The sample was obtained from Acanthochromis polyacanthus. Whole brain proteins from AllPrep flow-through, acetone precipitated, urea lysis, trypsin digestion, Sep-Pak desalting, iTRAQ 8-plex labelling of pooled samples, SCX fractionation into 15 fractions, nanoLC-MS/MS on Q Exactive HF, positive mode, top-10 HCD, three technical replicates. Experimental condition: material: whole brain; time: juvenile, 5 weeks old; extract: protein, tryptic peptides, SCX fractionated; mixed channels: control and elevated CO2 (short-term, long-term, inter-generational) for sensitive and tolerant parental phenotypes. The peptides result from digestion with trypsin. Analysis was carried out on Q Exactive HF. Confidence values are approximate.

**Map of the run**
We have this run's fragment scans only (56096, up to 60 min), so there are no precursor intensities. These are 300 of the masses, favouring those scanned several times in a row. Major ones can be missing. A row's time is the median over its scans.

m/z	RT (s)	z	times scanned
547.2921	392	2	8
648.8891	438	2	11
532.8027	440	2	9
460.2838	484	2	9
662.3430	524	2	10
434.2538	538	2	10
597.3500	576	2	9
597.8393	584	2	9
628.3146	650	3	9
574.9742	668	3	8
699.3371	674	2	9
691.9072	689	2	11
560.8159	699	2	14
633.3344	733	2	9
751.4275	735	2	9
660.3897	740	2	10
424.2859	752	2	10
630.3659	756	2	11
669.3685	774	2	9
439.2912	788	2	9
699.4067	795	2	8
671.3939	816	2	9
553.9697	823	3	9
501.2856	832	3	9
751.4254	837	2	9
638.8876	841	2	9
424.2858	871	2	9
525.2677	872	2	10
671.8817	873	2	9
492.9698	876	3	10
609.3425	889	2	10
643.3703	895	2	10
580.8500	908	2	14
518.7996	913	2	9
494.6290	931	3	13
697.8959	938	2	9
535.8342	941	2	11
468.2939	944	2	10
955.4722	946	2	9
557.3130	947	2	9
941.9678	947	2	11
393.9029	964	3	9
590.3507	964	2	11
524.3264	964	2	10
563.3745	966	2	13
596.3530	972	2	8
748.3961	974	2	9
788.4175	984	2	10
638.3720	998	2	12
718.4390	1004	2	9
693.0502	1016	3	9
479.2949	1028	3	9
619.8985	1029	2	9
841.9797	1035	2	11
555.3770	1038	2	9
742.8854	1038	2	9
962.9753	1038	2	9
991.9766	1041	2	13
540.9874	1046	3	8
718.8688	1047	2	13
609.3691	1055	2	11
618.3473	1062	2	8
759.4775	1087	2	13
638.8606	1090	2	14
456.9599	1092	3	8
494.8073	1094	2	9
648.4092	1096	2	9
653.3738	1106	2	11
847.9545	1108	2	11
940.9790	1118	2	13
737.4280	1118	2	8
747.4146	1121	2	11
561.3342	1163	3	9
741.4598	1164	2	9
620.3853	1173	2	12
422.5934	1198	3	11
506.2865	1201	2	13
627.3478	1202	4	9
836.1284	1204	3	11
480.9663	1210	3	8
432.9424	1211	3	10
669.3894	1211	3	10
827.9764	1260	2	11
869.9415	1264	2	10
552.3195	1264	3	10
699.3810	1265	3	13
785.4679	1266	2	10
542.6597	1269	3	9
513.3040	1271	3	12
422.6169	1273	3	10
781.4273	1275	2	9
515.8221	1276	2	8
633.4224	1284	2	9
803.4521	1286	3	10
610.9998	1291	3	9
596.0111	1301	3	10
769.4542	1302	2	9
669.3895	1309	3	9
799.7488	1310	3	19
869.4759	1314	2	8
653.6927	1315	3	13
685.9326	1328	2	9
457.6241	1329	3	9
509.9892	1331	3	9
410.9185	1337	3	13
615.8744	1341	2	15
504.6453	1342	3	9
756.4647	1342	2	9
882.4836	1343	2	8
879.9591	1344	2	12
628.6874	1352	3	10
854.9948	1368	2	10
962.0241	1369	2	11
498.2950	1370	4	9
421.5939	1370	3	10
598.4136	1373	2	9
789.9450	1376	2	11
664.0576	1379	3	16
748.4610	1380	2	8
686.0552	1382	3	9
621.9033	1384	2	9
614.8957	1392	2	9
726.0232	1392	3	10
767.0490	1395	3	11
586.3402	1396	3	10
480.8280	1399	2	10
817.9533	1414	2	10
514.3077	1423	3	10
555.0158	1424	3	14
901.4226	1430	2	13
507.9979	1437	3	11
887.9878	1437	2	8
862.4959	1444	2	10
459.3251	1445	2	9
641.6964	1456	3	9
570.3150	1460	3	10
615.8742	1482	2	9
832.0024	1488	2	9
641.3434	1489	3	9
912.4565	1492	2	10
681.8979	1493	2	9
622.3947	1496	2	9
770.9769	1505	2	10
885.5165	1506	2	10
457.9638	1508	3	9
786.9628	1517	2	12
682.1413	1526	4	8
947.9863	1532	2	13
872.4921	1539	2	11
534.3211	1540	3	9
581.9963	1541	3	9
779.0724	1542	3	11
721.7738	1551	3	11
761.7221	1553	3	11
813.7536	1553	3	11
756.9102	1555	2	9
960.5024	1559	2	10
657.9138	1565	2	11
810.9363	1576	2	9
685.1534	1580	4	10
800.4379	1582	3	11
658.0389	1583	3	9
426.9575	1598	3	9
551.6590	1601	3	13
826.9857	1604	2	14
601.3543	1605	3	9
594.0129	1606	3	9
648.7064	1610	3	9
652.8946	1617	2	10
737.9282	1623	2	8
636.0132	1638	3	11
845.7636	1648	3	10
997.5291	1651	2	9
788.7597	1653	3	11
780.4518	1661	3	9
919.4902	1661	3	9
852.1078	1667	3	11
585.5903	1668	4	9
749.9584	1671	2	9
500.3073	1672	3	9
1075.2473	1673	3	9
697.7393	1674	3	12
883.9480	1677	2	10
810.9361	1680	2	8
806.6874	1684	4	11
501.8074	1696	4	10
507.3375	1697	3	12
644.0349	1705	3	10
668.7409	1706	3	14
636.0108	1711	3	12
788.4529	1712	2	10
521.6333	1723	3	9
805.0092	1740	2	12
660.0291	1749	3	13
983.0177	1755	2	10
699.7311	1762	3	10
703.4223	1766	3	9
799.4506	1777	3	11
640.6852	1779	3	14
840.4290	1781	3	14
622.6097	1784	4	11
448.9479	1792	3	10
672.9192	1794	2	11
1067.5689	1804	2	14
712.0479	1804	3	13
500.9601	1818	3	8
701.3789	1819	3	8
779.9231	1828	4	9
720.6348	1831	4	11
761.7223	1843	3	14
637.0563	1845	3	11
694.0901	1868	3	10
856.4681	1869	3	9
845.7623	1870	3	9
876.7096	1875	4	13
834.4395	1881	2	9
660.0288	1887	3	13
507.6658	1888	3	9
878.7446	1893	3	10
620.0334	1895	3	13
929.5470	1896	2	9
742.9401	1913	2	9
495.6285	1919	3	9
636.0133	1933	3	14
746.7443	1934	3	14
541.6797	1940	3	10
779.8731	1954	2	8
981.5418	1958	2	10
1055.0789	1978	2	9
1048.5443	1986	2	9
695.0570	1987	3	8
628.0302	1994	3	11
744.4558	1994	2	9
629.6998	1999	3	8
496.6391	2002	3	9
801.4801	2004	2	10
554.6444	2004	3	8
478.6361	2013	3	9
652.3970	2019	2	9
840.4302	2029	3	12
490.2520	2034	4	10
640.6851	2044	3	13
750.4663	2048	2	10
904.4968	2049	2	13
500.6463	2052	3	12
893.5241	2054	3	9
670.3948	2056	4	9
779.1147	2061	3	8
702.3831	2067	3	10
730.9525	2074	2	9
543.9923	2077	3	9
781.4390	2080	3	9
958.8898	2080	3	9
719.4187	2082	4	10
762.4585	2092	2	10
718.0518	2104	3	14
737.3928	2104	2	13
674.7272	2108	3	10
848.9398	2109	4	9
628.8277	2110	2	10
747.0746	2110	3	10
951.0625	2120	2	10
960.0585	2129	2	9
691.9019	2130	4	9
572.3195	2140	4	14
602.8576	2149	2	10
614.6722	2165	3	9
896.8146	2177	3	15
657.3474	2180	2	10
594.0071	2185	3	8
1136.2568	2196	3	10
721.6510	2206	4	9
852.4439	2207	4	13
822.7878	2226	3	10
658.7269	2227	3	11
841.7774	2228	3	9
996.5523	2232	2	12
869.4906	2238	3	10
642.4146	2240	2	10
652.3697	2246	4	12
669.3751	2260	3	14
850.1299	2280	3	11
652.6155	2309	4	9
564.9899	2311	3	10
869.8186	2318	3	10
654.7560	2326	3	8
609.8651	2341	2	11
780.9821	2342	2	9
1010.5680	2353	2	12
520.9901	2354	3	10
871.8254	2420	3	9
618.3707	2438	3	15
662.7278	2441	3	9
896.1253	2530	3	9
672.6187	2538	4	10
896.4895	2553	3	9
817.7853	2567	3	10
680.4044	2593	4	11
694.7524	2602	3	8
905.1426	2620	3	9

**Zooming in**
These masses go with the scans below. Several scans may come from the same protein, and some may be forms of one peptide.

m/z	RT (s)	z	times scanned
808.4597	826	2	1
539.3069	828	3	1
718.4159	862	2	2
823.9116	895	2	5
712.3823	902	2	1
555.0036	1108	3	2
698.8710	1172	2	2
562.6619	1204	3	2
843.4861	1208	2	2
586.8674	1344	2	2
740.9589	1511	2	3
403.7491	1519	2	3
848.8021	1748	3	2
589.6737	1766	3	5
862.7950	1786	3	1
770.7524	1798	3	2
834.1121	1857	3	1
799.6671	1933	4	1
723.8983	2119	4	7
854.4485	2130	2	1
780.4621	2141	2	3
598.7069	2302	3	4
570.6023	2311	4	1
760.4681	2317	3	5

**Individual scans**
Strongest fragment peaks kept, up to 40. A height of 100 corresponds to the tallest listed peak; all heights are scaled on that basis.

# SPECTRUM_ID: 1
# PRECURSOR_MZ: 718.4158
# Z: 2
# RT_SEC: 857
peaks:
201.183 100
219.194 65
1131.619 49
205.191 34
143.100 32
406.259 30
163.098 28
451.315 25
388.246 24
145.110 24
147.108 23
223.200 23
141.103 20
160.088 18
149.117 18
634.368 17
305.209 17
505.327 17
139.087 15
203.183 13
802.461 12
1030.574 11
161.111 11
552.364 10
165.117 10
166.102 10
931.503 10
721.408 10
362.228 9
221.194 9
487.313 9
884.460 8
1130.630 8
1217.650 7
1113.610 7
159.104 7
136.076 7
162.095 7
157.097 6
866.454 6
Proposed peptides:
- (itraq8)-TVESYTK(itraq8): secure, 99%
Source protein: Dolichyl-diphosphooligosaccharide--protein glycosyltransferase subunit 1 (A0A3Q1ECQ9)
Fragment ions: 136.076: Y immonium, 305.209: cleaved tag, 406.259: b_1, 451.315: y_1, 487.313: b_2-H2O, 505.327: b_2, 552.364: y_2, 634.368: b_3, 721.408: b_4, 802.461: y_4, 866.454: b_5-H2O, 884.460: b_5, 931.503: y_5, 1030.574: y_6

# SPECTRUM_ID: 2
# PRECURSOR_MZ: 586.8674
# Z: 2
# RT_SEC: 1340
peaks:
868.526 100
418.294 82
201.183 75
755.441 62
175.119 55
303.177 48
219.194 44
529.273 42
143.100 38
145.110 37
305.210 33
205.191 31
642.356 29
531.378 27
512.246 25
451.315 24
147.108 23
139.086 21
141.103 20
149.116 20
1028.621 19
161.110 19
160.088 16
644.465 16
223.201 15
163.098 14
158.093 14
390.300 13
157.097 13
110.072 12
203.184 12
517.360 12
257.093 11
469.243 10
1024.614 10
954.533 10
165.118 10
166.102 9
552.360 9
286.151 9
Proposed peptides:
- (itraq8)-IILPEGAR: secure, 99%
Source protein: Dolichyl-diphosphooligosaccharide--protein glycosyltransferase subunit 1 (A0A3Q1ECQ9)
Fragment ions: 158.093: y_1-NH3, 175.119: y_1, 286.151: y_3-NH3, 303.177: y_3, 305.210: cleaved tag, 390.300: a_1, 418.294: b_1, 512.246: y_5-NH3, 529.273: y_5, 531.378: b_2, 642.356: y_6, 644.465: b_3, 755.441: y_7

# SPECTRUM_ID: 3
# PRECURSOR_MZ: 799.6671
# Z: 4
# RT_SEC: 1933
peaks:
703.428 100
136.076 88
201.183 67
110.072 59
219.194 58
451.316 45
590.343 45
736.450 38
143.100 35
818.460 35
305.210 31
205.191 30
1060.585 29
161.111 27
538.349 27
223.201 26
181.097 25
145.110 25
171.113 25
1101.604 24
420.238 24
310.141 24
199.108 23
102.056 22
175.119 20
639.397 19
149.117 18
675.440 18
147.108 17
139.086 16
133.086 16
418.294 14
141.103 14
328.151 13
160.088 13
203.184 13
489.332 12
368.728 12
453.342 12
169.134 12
Proposed peptides:
- (itraq8)-DLGLPTEAYISVEEIHDDGTPTSK(itraq8): probable, 90%
Source protein: 26S proteasome non-ATPase regulatory subunit 7 (A0A3Q1FU08)
Fragment ions: 102.056: E immonium, 110.072: H immonium, 136.076: Y immonium, 171.113: LG internal, 181.097: PT-H2O internal, 199.108: PT internal, 305.210: cleaved tag, 310.141: PTE-H2O internal, 328.151: PTE internal, 368.728: y_4²⁺, 420.238: b_1, 451.316: y_1, 538.349: y_2, 590.343: b_3, 639.397: y_3, 703.428: b_4, 736.450: y_4, 1101.604: b_8

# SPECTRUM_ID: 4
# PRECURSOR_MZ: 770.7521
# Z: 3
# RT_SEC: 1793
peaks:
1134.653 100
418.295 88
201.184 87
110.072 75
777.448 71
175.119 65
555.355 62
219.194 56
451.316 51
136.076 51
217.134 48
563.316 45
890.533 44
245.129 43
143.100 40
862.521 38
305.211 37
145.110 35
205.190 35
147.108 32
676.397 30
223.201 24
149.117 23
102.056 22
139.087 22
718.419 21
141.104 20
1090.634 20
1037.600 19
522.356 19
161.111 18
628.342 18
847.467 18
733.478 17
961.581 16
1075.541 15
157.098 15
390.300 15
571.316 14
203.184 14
Proposed peptides:
- (itraq8)-IHYENNTPFLTISSITR: secure, 99%
Source protein: Dolichyl-diphosphooligosaccharide--protein glycosyltransferase subunit 1 (A0A3Q1ECQ9)
Fragment ions: 102.056: E immonium, 110.072: H immonium, 136.076: Y immonium, 175.119: y_1, 217.134: PF-CO internal, 245.129: PF internal, 305.211: cleaved tag, 390.300: a_1, 418.295: b_1, 555.355: b_2, 563.316: y_5, 676.397: y_6, 718.419: b_3, 777.448: y_7, 847.467: b_4, 890.533: y_8, 1037.600: y_9, 1075.541: b_6, 1134.653: y_10

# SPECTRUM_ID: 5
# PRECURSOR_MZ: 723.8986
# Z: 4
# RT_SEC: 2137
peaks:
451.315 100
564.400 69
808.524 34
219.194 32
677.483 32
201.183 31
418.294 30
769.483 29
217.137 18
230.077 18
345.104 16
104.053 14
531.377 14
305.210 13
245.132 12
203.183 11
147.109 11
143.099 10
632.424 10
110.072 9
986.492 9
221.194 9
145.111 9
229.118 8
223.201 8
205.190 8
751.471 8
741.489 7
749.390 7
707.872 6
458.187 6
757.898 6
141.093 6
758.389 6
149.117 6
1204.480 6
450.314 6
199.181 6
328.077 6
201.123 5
Proposed peptides: none found

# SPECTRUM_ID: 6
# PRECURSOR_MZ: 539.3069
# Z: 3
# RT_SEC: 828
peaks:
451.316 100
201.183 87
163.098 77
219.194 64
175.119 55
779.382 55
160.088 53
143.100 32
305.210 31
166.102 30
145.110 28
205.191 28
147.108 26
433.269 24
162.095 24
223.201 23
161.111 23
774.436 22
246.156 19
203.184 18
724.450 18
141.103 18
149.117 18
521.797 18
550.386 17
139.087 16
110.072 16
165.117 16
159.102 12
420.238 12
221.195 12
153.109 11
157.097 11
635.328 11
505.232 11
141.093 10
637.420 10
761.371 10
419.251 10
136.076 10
Proposed peptides:
- (itraq8)-QSDSGISSVK(itraq8): secure, 99%
Source protein: Dolichyl-diphosphooligosaccharide--protein glycosyltransferase subunit 1 (A0A3Q1ECQ9)
Fragment ions: 305.210: cleaved tag, 433.269: b_1, 451.316: y_1, 550.386: y_2, 635.328: b_3, 637.420: y_3, 724.450: y_4, 761.371: b_5-H2O, 779.382: b_5

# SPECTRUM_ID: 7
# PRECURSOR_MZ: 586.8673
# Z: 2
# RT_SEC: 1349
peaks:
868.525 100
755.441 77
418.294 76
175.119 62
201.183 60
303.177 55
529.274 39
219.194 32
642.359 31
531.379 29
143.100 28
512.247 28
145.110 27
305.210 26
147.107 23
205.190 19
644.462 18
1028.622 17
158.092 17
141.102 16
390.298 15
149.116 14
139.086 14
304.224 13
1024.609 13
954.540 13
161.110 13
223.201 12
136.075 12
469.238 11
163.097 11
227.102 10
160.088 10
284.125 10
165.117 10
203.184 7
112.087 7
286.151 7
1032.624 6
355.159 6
Same precursor as scan 2 and at about the same time. The peaks in common include that scan's b_1, b_2, b_3, y_1, y_3, y_5, y_6 and y_7.
Proposed peptides:
- (itraq8)-IILPEGAR: secure, 99%
Source protein: Dolichyl-diphosphooligosaccharide--protein glycosyltransferase subunit 1 (A0A3Q1ECQ9)
Fragment ions: 112.087: R-NH3 immonium, 158.092: y_1-NH3, 175.119: y_1, 227.102: PE internal, 284.125: PEG internal, 286.151: y_3-NH3, 303.177: y_3, 305.210: cleaved tag, 355.159: PEGA internal, 390.298: a_1, 418.294: b_1, 512.247: y_5-NH3, 529.274: y_5, 531.379: b_2, 642.359: y_6, 644.462: b_3, 755.441: y_7

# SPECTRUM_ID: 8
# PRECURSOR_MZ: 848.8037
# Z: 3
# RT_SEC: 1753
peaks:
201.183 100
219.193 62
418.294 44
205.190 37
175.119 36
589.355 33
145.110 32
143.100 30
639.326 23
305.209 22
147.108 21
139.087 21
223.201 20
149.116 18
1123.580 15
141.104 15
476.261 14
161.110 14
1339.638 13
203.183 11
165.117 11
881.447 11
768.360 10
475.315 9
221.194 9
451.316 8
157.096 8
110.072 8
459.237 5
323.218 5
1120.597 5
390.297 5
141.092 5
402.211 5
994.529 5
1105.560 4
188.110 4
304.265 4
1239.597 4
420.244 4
Proposed peptides:
- (itraq8)-LGNPSK(itraq8)TDEIIEYGPFR: secure, 99%
Source protein: Dolichyl-diphosphooligosaccharide--protein glycosyltransferase subunit 1 (A0A3Q1ECQ9)
Fragment ions: 175.119: y_1, 305.209: cleaved tag, 390.297: a_1, 402.211: y_3-NH3, 418.294: b_1, 459.237: y_4-NH3, 475.315: b_2, 476.261: y_4, 589.355: b_3, 639.326: y_5, 768.360: y_6, 881.447: y_7, 994.529: y_8, 1105.560: y_9-H2O, 1123.580: y_9, 1339.638: y_11

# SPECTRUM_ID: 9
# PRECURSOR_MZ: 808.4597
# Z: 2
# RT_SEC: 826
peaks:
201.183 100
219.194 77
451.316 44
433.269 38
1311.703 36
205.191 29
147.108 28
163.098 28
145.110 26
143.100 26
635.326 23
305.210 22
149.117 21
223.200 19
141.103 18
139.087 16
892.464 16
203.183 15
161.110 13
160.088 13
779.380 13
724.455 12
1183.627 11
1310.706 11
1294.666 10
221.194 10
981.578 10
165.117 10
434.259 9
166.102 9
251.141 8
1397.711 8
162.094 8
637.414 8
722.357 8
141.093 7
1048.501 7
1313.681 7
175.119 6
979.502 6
The same neutral mass as scan 6, at another charge and at about the same time. Shared peaks include that scan's b_1, b_3, b_5, y_1 and y_3.
Proposed peptides:
- (itraq8)-QSDSGISSVK(itraq8): secure, 99%
Source protein: Dolichyl-diphosphooligosaccharide--protein glycosyltransferase subunit 1 (A0A3Q1ECQ9)
Fragment ions: 305.210: cleaved tag, 433.269: b_1, 451.316: y_1, 635.326: b_3, 637.414: y_3, 722.357: b_4, 779.380: b_5, 892.464: b_6, 979.502: b_7, 981.578: y_7

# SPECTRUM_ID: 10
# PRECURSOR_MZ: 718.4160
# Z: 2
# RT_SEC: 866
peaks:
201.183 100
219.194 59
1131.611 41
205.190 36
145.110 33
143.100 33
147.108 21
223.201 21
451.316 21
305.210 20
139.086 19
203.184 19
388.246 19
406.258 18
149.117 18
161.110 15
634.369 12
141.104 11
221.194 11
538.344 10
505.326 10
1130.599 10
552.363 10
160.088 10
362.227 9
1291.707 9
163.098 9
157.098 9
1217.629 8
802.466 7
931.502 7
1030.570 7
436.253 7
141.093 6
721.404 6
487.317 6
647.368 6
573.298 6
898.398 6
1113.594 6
The same precursor as scan 1 and at about the same time. The peaks in common include that scan's b_2, b_3, b_4, y_1, y_2, y_4, y_5 and y_6.
Proposed peptides:
- (itraq8)-TVESYTK(itraq8): secure, 99%
Source protein: Dolichyl-diphosphooligosaccharide--protein glycosyltransferase subunit 1 (A0A3Q1ECQ9)
Fragment ions: 305.210: cleaved tag, 406.258: b_1, 451.316: y_1, 487.317: b_2-H2O, 505.326: b_2, 552.363: y_2, 634.369: b_3, 721.404: b_4, 802.466: y_4, 931.502: y_5, 1030.570: y_6

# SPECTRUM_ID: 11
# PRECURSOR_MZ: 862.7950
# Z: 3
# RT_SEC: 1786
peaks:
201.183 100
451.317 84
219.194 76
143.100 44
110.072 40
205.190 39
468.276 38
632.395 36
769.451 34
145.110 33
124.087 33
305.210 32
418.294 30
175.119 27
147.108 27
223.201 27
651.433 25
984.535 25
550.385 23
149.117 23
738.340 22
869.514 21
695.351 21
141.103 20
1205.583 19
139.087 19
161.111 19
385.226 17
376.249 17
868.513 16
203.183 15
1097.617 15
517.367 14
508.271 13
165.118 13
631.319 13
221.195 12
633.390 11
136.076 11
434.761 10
Proposed peptides:
- (itraq8)-LVDHVYDDQVIDSMTVK(itraq8) as its M+1 isotope: secure, 99%
Source protein: Dolichyl-diphosphooligosaccharide--protein glycosyltransferase subunit 1 (A0A3Q1ECQ9)
Fragment ions: 110.072: H immonium, 136.076: Y immonium, 305.210: cleaved tag, 385.226: b_4²⁺, 418.294: b_1, 434.761: b_5²⁺, 451.317: y_1, 517.367: b_2, 550.385: y_2, 631.319: b_8²⁺, 632.395: b_3, 651.433: y_3, 695.351: b_9²⁺, 769.451: b_4, 868.513: b_5, 869.514: y_5, 984.535: y_6, 1097.617: y_7

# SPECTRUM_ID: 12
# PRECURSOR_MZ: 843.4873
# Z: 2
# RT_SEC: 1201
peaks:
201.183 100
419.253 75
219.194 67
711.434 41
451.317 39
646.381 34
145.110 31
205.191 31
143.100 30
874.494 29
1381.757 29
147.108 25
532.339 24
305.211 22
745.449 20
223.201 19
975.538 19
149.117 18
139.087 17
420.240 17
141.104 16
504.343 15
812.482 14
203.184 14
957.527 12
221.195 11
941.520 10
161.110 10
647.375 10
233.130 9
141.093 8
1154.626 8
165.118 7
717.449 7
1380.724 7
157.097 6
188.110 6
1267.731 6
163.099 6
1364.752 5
Proposed peptides:
- (itraq8)-NINVETPYK(itraq8): secure, 99%
Source protein: Dolichyl-diphosphooligosaccharide--protein glycosyltransferase subunit 1 (A0A3Q1ECQ9)
Fragment ions: 305.211: cleaved tag, 419.253: b_1, 451.317: y_1, 504.343: a_2, 532.339: b_2, 646.381: b_3, 711.434: y_3, 717.449: a_4, 745.449: b_4, 812.482: y_4, 874.494: b_5, 941.520: y_5, 957.527: b_6-H2O, 975.538: b_6, 1154.626: y_7, 1267.731: y_8

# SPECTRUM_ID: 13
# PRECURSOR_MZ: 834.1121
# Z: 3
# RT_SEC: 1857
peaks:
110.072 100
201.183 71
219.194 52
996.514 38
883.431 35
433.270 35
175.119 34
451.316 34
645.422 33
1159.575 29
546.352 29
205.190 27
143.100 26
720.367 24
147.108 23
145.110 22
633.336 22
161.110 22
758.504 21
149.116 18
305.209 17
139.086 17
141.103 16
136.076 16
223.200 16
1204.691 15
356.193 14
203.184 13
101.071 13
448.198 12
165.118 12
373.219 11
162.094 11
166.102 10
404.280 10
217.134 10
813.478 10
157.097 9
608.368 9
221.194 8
Proposed peptides:
- (itraq8)-QLVIFQGNHYLYSPYPTR: secure, 99%
Source protein: Dolichyl-diphosphooligosaccharide--protein glycosyltransferase subunit 1 (A0A3Q1ECQ9)
Fragment ions: 101.071: Q immonium, 110.072: H immonium, 136.076: Y immonium, 175.119: y_1, 305.209: cleaved tag, 356.193: y_3-NH3, 373.219: y_3, 433.270: b_1, 546.352: b_2, 633.336: y_5, 645.422: b_3, 720.367: y_6, 758.504: b_4, 883.431: y_7, 996.514: y_8, 1159.575: y_9, 1204.691: b_8

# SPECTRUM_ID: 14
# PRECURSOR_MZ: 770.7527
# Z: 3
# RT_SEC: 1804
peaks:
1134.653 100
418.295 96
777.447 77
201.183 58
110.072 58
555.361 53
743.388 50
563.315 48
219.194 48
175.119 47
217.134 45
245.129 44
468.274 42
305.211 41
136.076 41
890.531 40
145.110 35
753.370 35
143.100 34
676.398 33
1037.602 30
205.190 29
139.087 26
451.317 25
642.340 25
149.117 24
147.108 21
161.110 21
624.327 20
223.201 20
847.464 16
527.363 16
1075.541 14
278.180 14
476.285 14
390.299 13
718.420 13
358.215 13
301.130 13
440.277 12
Same precursor as scan 4 and at about the same time. The peaks in common include that scan's b_6, y_1, y_5, y_6, y_7, y_8, y_9 and y_10.
Proposed peptides:
- (itraq8)-IHYENNTPFLTISSITR: secure, 99%
Source protein: Dolichyl-diphosphooligosaccharide--protein glycosyltransferase subunit 1 (A0A3Q1ECQ9)
Fragment ions: 110.072: H immonium, 136.076: Y immonium, 175.119: y_1, 217.134: PF-CO internal, 245.129: PF internal, 278.180: b_2²⁺, 301.130: HY internal, 305.211: cleaved tag, 358.215: PFL internal, 390.299: a_1, 418.295: b_1, 476.285: y_4, 527.363: a_2, 555.361: b_2, 563.315: y_5, 676.398: y_6, 718.420: b_3, 777.447: y_7, 847.464: b_4, 890.531: y_8, 1037.602: y_9, 1075.541: b_6, 1134.653: y_10

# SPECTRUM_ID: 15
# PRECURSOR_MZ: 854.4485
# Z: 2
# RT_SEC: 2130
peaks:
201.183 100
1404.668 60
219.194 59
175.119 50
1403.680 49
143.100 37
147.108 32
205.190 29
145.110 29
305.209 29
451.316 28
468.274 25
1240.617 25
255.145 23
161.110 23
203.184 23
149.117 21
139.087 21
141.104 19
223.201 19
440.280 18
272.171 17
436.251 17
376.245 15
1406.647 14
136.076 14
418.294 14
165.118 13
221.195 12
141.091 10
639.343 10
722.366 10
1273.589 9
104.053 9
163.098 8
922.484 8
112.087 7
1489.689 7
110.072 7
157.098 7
Proposed peptides:
- (itraq8)-YGNFSLATMFPR: secure, 99%
Source protein: UBX domain-containing protein 4 (A0A3Q1EH90)
Fragment ions: 104.053: M immonium, 112.087: R-NH3 immonium, 136.076: Y immonium, 175.119: y_1, 255.145: y_2-NH3, 272.171: y_2, 440.280: a_1, 468.274: b_1, 639.343: b_3, 722.366: y_6, 922.484: y_8, 1240.617: y_11

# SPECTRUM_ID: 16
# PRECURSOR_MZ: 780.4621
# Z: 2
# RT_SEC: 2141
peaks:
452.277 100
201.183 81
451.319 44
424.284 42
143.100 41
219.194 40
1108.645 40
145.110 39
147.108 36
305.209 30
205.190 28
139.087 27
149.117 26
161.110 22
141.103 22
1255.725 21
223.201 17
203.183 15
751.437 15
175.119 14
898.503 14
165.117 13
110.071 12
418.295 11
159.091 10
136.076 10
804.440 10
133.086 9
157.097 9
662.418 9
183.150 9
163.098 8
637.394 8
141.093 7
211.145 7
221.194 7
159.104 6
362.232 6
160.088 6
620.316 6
Proposed peptides:
- (itraq8)-FPLFGGWK(itraq8): secure, 99%
Source protein: Dolichyl-diphosphooligosaccharide--protein glycosyltransferase subunit 1 (A0A3Q1ECQ9)
Fragment ions: 159.091: W immonium, 305.209: cleaved tag, 424.284: a_1, 451.319: y_1, 452.277: b_1, 637.394: y_2, 662.418: b_3, 751.437: y_4, 898.503: y_5, 1108.645: y_7

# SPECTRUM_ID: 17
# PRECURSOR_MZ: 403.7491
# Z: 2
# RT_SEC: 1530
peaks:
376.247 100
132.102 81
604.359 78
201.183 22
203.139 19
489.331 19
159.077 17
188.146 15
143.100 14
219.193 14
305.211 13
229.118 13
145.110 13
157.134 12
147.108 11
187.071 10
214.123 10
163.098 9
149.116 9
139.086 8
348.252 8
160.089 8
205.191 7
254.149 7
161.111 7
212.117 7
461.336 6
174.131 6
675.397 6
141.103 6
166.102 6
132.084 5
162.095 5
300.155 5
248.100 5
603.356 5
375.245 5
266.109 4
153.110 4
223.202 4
Proposed peptides: no peptide assigned

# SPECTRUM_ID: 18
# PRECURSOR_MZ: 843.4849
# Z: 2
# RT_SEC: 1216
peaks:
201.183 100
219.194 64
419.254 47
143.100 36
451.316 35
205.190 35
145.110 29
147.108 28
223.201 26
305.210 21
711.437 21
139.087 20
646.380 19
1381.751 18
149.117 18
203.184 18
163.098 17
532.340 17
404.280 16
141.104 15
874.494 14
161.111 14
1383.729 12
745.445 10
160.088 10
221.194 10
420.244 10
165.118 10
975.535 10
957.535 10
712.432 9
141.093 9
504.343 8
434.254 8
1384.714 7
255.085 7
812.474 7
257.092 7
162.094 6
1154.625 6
The same precursor as scan 12 and at about the same time. Recurring here: scan 12's b_3, b_4, b_5, b_6, y_1, y_3, y_4 and y_7.
Proposed peptides:
- (itraq8)-NINVETPYK(itraq8): secure, 99%
Source protein: Dolichyl-diphosphooligosaccharide--protein glycosyltransferase subunit 1 (A0A3Q1ECQ9)
Fragment ions: 305.210: cleaved tag, 419.254: b_1, 451.316: y_1, 504.343: a_2, 532.340: b_2, 646.380: b_3, 711.437: y_3, 745.445: b_4, 812.474: y_4, 874.494: b_5, 957.535: b_6-H2O, 975.535: b_6, 1154.625: y_7

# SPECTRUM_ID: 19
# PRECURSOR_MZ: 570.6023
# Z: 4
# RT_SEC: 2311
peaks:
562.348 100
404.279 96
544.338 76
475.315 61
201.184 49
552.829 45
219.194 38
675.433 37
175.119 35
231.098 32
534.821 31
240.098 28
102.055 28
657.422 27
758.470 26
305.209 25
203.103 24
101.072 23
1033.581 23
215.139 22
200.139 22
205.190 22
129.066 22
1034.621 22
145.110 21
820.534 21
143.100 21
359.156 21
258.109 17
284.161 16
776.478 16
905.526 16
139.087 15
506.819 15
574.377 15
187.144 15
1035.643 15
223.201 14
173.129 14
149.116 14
Proposed peptides:
- (itraq8)-VASITEQVLTLVNK(itraq8)R: secure, 99%
Source protein: Dolichyl-diphosphooligosaccharide--protein glycosyltransferase subunit 1 (A0A3Q1ECQ9)
Fragment ions: 101.072: Q immonium, 102.055: E immonium, 175.119: y_1, 187.144: IT-CO internal, 203.103: TE-CO internal, 215.139: IT internal, 231.098: TE internal, 240.098: EQ-H2O internal, 258.109: EQ internal, 359.156: TEQ internal, 404.279: b_1, 475.315: b_2, 544.338: b_3-H2O, 562.348: b_3, 574.377: y_7²⁺, 657.422: b_4-H2O, 675.433: b_4, 758.470: b_5-H2O, 776.478: b_5, 820.534: y_4, 905.526: b_6, 1033.581: b_7

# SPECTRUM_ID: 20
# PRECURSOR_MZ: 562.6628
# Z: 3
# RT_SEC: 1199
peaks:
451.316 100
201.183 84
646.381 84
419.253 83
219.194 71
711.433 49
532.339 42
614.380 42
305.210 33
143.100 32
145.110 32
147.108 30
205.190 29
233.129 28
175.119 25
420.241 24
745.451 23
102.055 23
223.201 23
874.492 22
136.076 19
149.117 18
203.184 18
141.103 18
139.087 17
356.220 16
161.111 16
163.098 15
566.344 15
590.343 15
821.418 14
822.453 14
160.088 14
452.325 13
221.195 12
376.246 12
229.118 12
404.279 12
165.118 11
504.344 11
Same neutral mass as scan 12, at another charge and at about the same time. Shared peaks include that scan's b_1, b_2, b_3, b_4, b_5, y_1 and y_3.
Proposed peptides:
- (itraq8)-NINVETPYK(itraq8): secure, 99%
Source protein: Dolichyl-diphosphooligosaccharide--protein glycosyltransferase subunit 1 (A0A3Q1ECQ9)
Fragment ions: 102.055: E immonium, 136.076: Y immonium, 229.118: VE internal, 305.210: cleaved tag, 356.220: y_3²⁺, 419.253: b_1, 451.316: y_1, 504.344: a_2, 532.339: b_2, 614.380: y_2, 646.381: b_3, 711.433: y_3, 745.451: b_4, 874.492: b_5

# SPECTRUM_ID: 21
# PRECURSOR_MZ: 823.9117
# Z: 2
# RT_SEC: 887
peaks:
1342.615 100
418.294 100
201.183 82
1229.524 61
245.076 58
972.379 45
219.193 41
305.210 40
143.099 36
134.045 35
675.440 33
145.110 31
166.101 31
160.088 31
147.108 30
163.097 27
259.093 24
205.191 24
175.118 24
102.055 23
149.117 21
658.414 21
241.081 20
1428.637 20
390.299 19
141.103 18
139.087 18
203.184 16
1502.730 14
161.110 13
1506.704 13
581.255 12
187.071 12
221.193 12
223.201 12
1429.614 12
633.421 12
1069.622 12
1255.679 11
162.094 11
Proposed peptides:
- (itraq8)-ITRPPAEGEEED: probable, 90%
Source protein: Twinfilin-1 (A0A3Q1F0B6)
Fragment ions: 102.055: E immonium, 134.045: y_1, 245.076: y_2-H2O, 305.210: cleaved tag, 390.299: a_1, 418.294: b_1, 581.255: PPAEGE internal, 658.414: b_3-NH3, 675.440: b_3, 972.379: y_9, 1069.622: b_7, 1229.524: y_11, 1255.679: b_9

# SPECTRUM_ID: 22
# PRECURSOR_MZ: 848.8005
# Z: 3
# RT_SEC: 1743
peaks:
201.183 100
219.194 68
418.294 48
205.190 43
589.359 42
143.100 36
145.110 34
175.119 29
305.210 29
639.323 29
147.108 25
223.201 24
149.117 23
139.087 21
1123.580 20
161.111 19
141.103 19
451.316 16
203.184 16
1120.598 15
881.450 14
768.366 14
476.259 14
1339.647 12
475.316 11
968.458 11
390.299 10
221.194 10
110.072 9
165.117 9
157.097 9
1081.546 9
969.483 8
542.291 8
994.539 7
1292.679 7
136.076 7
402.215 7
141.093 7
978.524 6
Same precursor as scan 8 and at about the same time. Recurring here: scan 8's y_1, y_4, y_5, y_6, y_7, y_8, y_9 and y_11.
Proposed peptides:
- (itraq8)-LGNPSK(itraq8)TDEIIEYGPFR: secure, 99%
Source protein: Dolichyl-diphosphooligosaccharide--protein glycosyltransferase subunit 1 (A0A3Q1ECQ9)
Fragment ions: 136.076: Y immonium, 175.119: y_1, 305.210: cleaved tag, 390.299: a_1, 402.215: y_3-NH3, 418.294: b_1, 475.316: b_2, 476.259: y_4, 589.359: b_3, 639.323: y_5, 768.366: y_6, 881.450: y_7, 978.524: y_14²⁺, 994.539: y_8, 1123.580: y_9, 1339.647: y_11

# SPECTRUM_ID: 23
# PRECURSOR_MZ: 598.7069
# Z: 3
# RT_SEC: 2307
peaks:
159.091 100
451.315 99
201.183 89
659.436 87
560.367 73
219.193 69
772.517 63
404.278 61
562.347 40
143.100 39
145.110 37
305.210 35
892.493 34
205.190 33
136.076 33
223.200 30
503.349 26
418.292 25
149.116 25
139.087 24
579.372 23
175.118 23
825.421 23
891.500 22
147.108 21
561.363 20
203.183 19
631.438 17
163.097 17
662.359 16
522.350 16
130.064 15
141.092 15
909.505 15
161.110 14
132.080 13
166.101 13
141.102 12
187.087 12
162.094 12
Proposed peptides:
- (itraq8)-VVGVLLGSWQK(itraq8): secure, 99%
Source protein: 26S proteasome non-ATPase regulatory subunit 7 (A0A3Q1FU08)
Fragment ions: 159.091: W immonium, 305.210: cleaved tag, 404.278: b_1, 451.315: y_1, 503.349: b_2, 560.367: b_3, 561.363: y_2-H2O, 562.347: y_2-NH3, 579.372: y_2, 631.438: a_4, 659.436: b_4, 772.517: b_5, 891.500: y_5-H2O, 909.505: y_5

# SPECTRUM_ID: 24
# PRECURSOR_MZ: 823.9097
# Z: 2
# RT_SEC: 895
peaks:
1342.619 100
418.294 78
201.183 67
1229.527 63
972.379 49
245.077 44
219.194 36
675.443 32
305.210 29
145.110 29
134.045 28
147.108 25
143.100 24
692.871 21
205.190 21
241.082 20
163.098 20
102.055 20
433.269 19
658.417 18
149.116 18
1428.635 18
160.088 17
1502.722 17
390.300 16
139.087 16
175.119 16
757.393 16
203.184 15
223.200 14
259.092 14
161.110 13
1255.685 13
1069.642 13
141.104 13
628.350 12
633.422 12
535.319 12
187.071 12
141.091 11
The same precursor as scan 21 and at about the same time. The peaks in common include scan 21's b_1, b_3, b_9, y_1, y_9 and y_11.
Proposed peptides:
- (itraq8)-ITRPPAEGEEED: secure, 99%
Source protein: Twinfilin-1 (A0A3Q1F0B6)
Fragment ions: 102.055: E immonium, 134.045: y_1, 187.071: EG internal, 241.082: EE-H2O internal, 245.077: y_2-H2O, 259.092: EE internal, 305.210: cleaved tag, 390.300: a_1, 418.294: b_1, 535.319: b_7²⁺, 628.350: b_9²⁺, 658.417: b_3-NH3, 675.443: b_3, 692.871: b_10²⁺, 757.393: b_11²⁺, 972.379: y_9, 1229.527: y_11, 1255.685: b_9

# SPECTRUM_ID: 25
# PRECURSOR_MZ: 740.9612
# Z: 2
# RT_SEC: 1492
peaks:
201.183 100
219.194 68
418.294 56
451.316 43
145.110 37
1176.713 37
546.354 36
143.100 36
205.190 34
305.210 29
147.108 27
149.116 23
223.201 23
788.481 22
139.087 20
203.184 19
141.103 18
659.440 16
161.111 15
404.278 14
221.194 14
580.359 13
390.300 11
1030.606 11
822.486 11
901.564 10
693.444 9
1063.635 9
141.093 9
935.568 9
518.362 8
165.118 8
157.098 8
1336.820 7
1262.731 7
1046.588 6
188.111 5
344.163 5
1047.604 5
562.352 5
Proposed peptides:
- (itraq8)-LQIEIEK(itraq8): secure, 99%
Source protein: Twinfilin-1 (A0A3Q1F0B6)
Fragment ions: 305.210: cleaved tag, 390.300: a_1, 418.294: b_1, 451.316: y_1, 518.362: a_2, 546.354: b_2, 562.352: y_2-H2O, 580.359: y_2, 659.440: b_3, 693.444: y_3, 788.481: b_4, 822.486: y_4, 901.564: b_5, 935.568: y_5, 1030.606: b_6, 1063.635: y_6

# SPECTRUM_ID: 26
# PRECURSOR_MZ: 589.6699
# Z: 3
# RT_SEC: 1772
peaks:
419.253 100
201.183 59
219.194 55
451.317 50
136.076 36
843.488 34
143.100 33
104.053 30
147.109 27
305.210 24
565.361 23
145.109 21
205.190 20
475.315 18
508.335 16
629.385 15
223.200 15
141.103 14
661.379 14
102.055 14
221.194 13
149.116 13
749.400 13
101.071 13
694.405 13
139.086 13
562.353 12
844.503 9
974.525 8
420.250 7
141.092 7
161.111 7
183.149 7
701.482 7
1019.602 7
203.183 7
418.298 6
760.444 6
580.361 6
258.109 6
Proposed peptides:
- (itraq8)-NPLVDMVENK(itraq8): secure, 99%
Source protein: Twinfilin-1 (A0A3Q1F0B6)
Fragment ions: 102.055: E immonium, 104.053: M immonium, 305.210: cleaved tag, 419.253: b_1, 451.317: y_1, 565.361: y_2, 629.385: b_3, 694.405: y_3, 843.488: b_5, 974.525: b_6

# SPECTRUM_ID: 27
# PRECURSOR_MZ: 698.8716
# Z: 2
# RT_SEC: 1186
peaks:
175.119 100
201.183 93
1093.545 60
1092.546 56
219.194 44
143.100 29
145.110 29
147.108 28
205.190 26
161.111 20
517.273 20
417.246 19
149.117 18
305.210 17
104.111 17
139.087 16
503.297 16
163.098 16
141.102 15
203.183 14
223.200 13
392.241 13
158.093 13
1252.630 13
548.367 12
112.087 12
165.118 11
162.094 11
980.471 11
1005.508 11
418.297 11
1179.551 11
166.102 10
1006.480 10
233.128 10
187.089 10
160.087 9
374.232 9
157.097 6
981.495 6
Proposed peptides:
- (itraq8)-SMIEEGTGLR: probable, 90%
Source protein: Uncharacterized protein (A0A3Q1ELT9)
Fragment ions: 112.087: R-NH3 immonium, 158.093: y_1-NH3, 175.119: y_1, 305.210: cleaved tag, 392.241: b_1, 503.297: y_5, 1005.508: y_9

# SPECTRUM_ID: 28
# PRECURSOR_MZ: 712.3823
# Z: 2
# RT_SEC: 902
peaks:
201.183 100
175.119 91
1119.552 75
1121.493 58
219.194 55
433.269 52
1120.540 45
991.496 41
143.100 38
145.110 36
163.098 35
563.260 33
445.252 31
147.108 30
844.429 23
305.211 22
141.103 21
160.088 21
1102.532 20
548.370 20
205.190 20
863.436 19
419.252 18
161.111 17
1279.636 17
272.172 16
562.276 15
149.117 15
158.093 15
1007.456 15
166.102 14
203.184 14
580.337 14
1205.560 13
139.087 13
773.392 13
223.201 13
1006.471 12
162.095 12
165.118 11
Proposed peptides:
- (itraq8)-QFAAQEVGNR: secure, 99%
Source protein: UBX domain-containing protein 4 (A0A3Q1EH90)
Fragment ions: 158.093: y_1-NH3, 175.119: y_1, 305.211: cleaved tag, 433.269: b_1, 445.252: y_4, 580.337: b_2, 773.392: y_7, 844.429: y_8, 991.496: y_9

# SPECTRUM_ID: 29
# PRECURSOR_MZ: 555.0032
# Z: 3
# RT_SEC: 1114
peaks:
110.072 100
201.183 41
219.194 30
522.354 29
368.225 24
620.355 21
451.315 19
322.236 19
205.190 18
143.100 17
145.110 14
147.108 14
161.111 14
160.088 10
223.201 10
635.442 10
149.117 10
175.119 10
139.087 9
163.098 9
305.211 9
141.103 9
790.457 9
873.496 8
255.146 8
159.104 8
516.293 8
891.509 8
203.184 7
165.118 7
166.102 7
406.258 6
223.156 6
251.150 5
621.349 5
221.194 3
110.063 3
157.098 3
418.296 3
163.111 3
Proposed peptides:
- (itraq8)-TVDLGTHLAK(itraq8): secure, 99%
Source protein: Dolichyl-diphosphooligosaccharide--protein glycosyltransferase subunit 1 (A0A3Q1ECQ9)
Fragment ions: 110.072: H immonium, 305.211: cleaved tag, 406.258: b_1, 451.315: y_1, 522.354: y_2, 620.355: b_3, 635.442: y_3, 790.457: b_5, 873.496: b_6-H2O, 891.509: b_6

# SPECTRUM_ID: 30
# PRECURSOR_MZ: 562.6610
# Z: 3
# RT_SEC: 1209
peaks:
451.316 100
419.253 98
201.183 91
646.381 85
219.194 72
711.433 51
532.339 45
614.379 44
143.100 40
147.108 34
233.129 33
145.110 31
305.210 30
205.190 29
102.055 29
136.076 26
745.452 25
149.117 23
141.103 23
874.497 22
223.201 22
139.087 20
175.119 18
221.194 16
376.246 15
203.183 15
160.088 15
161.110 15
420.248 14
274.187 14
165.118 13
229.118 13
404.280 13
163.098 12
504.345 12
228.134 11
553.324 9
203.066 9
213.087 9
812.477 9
The same neutral mass as scan 12, at another charge and at about the same time. The peaks in common include that scan's b_1, b_2, b_3, b_4, b_5, y_1, y_3 and y_4.
Proposed peptides:
- (itraq8)-NINVETPYK(itraq8): secure, 99%
Source protein: Dolichyl-diphosphooligosaccharide--protein glycosyltransferase subunit 1 (A0A3Q1ECQ9)
Fragment ions: 102.055: E immonium, 136.076: Y immonium, 228.134: IN internal, 229.118: VE internal, 305.210: cleaved tag, 419.253: b_1, 451.316: y_1, 504.345: a_2, 532.339: b_2, 614.379: y_2, 646.381: b_3, 711.433: y_3, 745.452: b_4, 812.477: y_4, 874.497: b_5

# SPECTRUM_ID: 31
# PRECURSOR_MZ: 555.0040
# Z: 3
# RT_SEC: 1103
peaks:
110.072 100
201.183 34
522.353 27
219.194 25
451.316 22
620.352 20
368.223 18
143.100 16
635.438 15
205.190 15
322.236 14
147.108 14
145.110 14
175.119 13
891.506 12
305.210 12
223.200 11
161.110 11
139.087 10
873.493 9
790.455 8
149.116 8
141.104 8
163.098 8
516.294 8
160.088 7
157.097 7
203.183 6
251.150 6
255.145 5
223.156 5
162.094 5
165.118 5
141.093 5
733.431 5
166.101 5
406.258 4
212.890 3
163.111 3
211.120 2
The same precursor as scan 29 and at about the same time. The peaks in common include scan 29's b_1, b_3, b_5, b_6, y_1, y_2 and y_3.
Proposed peptides:
- (itraq8)-TVDLGTHLAK(itraq8): secure, 99%
Source protein: Dolichyl-diphosphooligosaccharide--protein glycosyltransferase subunit 1 (A0A3Q1ECQ9)
Fragment ions: 110.072: H immonium, 223.156: HL-CO internal, 251.150: HL internal, 305.210: cleaved tag, 406.258: b_1, 451.316: y_1, 522.353: y_2, 620.352: b_3, 635.438: y_3, 733.431: b_4, 790.455: b_5, 873.493: b_6-H2O, 891.506: b_6

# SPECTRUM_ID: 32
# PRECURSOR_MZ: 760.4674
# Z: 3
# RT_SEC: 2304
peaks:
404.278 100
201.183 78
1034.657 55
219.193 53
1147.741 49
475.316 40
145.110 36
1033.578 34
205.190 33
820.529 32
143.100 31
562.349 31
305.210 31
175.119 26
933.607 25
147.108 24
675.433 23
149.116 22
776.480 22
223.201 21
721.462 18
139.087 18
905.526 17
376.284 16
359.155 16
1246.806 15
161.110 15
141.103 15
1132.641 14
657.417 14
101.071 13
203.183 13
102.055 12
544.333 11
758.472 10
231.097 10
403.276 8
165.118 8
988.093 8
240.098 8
The same neutral mass as scan 19, at another charge and at about the same time. Shared peaks include that scan's b_2, b_3, b_4, b_5, b_6, b_7, y_1 and y_4.
Proposed peptides:
- (itraq8)-VASITEQVLTLVNK(itraq8)R: secure, 99%
Source protein: Dolichyl-diphosphooligosaccharide--protein glycosyltransferase subunit 1 (A0A3Q1ECQ9)
Fragment ions: 101.071: Q immonium, 102.055: E immonium, 175.119: y_1, 231.097: TE internal, 305.210: cleaved tag, 359.155: TEQ internal, 376.284: a_1, 404.278: b_1, 475.316: b_2, 544.333: b_3-H2O, 562.349: b_3, 657.417: b_4-H2O, 675.433: b_4, 721.462: y_3, 758.472: b_5-H2O, 776.480: b_5, 820.529: y_4, 905.526: b_6, 933.607: y_5, 1033.578: b_7, 1034.657: y_6, 1132.641: b_8, 1147.741: y_7, 1246.806: y_8

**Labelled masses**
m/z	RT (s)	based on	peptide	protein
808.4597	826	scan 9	(itraq8)-QSDSGISSVK(itraq8)	Dolichyl-diphosphooligosaccharide--protein glycosyltransferase subunit 1 (A0A3Q1ECQ9)
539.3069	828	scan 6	(itraq8)-QSDSGISSVK(itraq8)	Dolichyl-diphosphooligosaccharide--protein glycosyltransferase subunit 1 (A0A3Q1ECQ9)
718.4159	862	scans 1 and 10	(itraq8)-TVESYTK(itraq8)	Dolichyl-diphosphooligosaccharide--protein glycosyltransferase subunit 1 (A0A3Q1ECQ9)
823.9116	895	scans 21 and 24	(itraq8)-ITRPPAEGEEED	Twinfilin-1 (A0A3Q1F0B6)
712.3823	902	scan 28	(itraq8)-QFAAQEVGNR	UBX domain-containing protein 4 (A0A3Q1EH90)
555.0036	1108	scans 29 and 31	(itraq8)-TVDLGTHLAK(itraq8)	Dolichyl-diphosphooligosaccharide--protein glycosyltransferase subunit 1 (A0A3Q1ECQ9)
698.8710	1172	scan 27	(itraq8)-SMIEEGTGLR	Uncharacterized protein (A0A3Q1ELT9)
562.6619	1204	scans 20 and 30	(itraq8)-NINVETPYK(itraq8)	Dolichyl-diphosphooligosaccharide--protein glycosyltransferase subunit 1 (A0A3Q1ECQ9)
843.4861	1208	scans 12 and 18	(itraq8)-NINVETPYK(itraq8)	Dolichyl-diphosphooligosaccharide--protein glycosyltransferase subunit 1 (A0A3Q1ECQ9)
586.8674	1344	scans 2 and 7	(itraq8)-IILPEGAR	Dolichyl-diphosphooligosaccharide--protein glycosyltransferase subunit 1 (A0A3Q1ECQ9)
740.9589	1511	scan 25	(itraq8)-LQIEIEK(itraq8)	Twinfilin-1 (A0A3Q1F0B6)
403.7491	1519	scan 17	unassigned	-
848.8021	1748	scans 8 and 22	(itraq8)-LGNPSK(itraq8)TDEIIEYGPFR	Dolichyl-diphosphooligosaccharide--protein glycosyltransferase subunit 1 (A0A3Q1ECQ9)
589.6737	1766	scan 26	(itraq8)-NPLVDMVENK(itraq8)	Twinfilin-1 (A0A3Q1F0B6)
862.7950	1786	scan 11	(itraq8)-LVDHVYDDQVIDSMTVK(itraq8) as its M+1 isotope	Dolichyl-diphosphooligosaccharide--protein glycosyltransferase subunit 1 (A0A3Q1ECQ9)
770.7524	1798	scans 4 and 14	(itraq8)-IHYENNTPFLTISSITR	Dolichyl-diphosphooligosaccharide--protein glycosyltransferase subunit 1 (A0A3Q1ECQ9)
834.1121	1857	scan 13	(itraq8)-QLVIFQGNHYLYSPYPTR	Dolichyl-diphosphooligosaccharide--protein glycosyltransferase subunit 1 (A0A3Q1ECQ9)
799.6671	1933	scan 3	(itraq8)-DLGLPTEAYISVEEIHDDGTPTSK(itraq8)	26S proteasome non-ATPase regulatory subunit 7 (A0A3Q1FU08)
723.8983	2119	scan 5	unassigned	-
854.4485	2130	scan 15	(itraq8)-YGNFSLATMFPR	UBX domain-containing protein 4 (A0A3Q1EH90)
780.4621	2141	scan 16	(itraq8)-FPLFGGWK(itraq8)	Dolichyl-diphosphooligosaccharide--protein glycosyltransferase subunit 1 (A0A3Q1ECQ9)
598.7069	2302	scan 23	(itraq8)-VVGVLLGSWQK(itraq8)	26S proteasome non-ATPase regulatory subunit 7 (A0A3Q1FU08)
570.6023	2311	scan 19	(itraq8)-VASITEQVLTLVNK(itraq8)R	Dolichyl-diphosphooligosaccharide--protein glycosyltransferase subunit 1 (A0A3Q1ECQ9)
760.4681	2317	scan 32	(itraq8)-VASITEQVLTLVNK(itraq8)R	Dolichyl-diphosphooligosaccharide--protein glycosyltransferase subunit 1 (A0A3Q1ECQ9)

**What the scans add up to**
- Scans 1, 2, 4, 6, 7, 8, 9, 10, 11, 12, 13, 14, 16, 18, 19, 20, 22, 29, 30, 31 and 32: 11 peptides of Dolichyl-diphosphooligosaccharide--protein glycosyltransferase subunit 1 (A0A3Q1ECQ9). These scans cover residues 35-44, 145-162, 174-197, 209-225, 262-271, 313-320, 348-381 and 468-482 of its 600 residues.
- Scans 3 and 23: 2 peptides of 26S proteasome non-ATPase regulatory subunit 7 (A0A3Q1FU08). These scans cover residues 35-45 and 130-153 of its 328 residues.
- Scans 15 and 28: 2 peptides of UBX domain-containing protein 4 (A0A3Q1EH90). These scans cover residues 357-378 of its 522 residues.
- Scans 21, 24, 25 and 26: 3 peptides of Twinfilin-1 (A0A3Q1F0B6). These scans cover residues 278-294 and 339-350 of its 350 residues.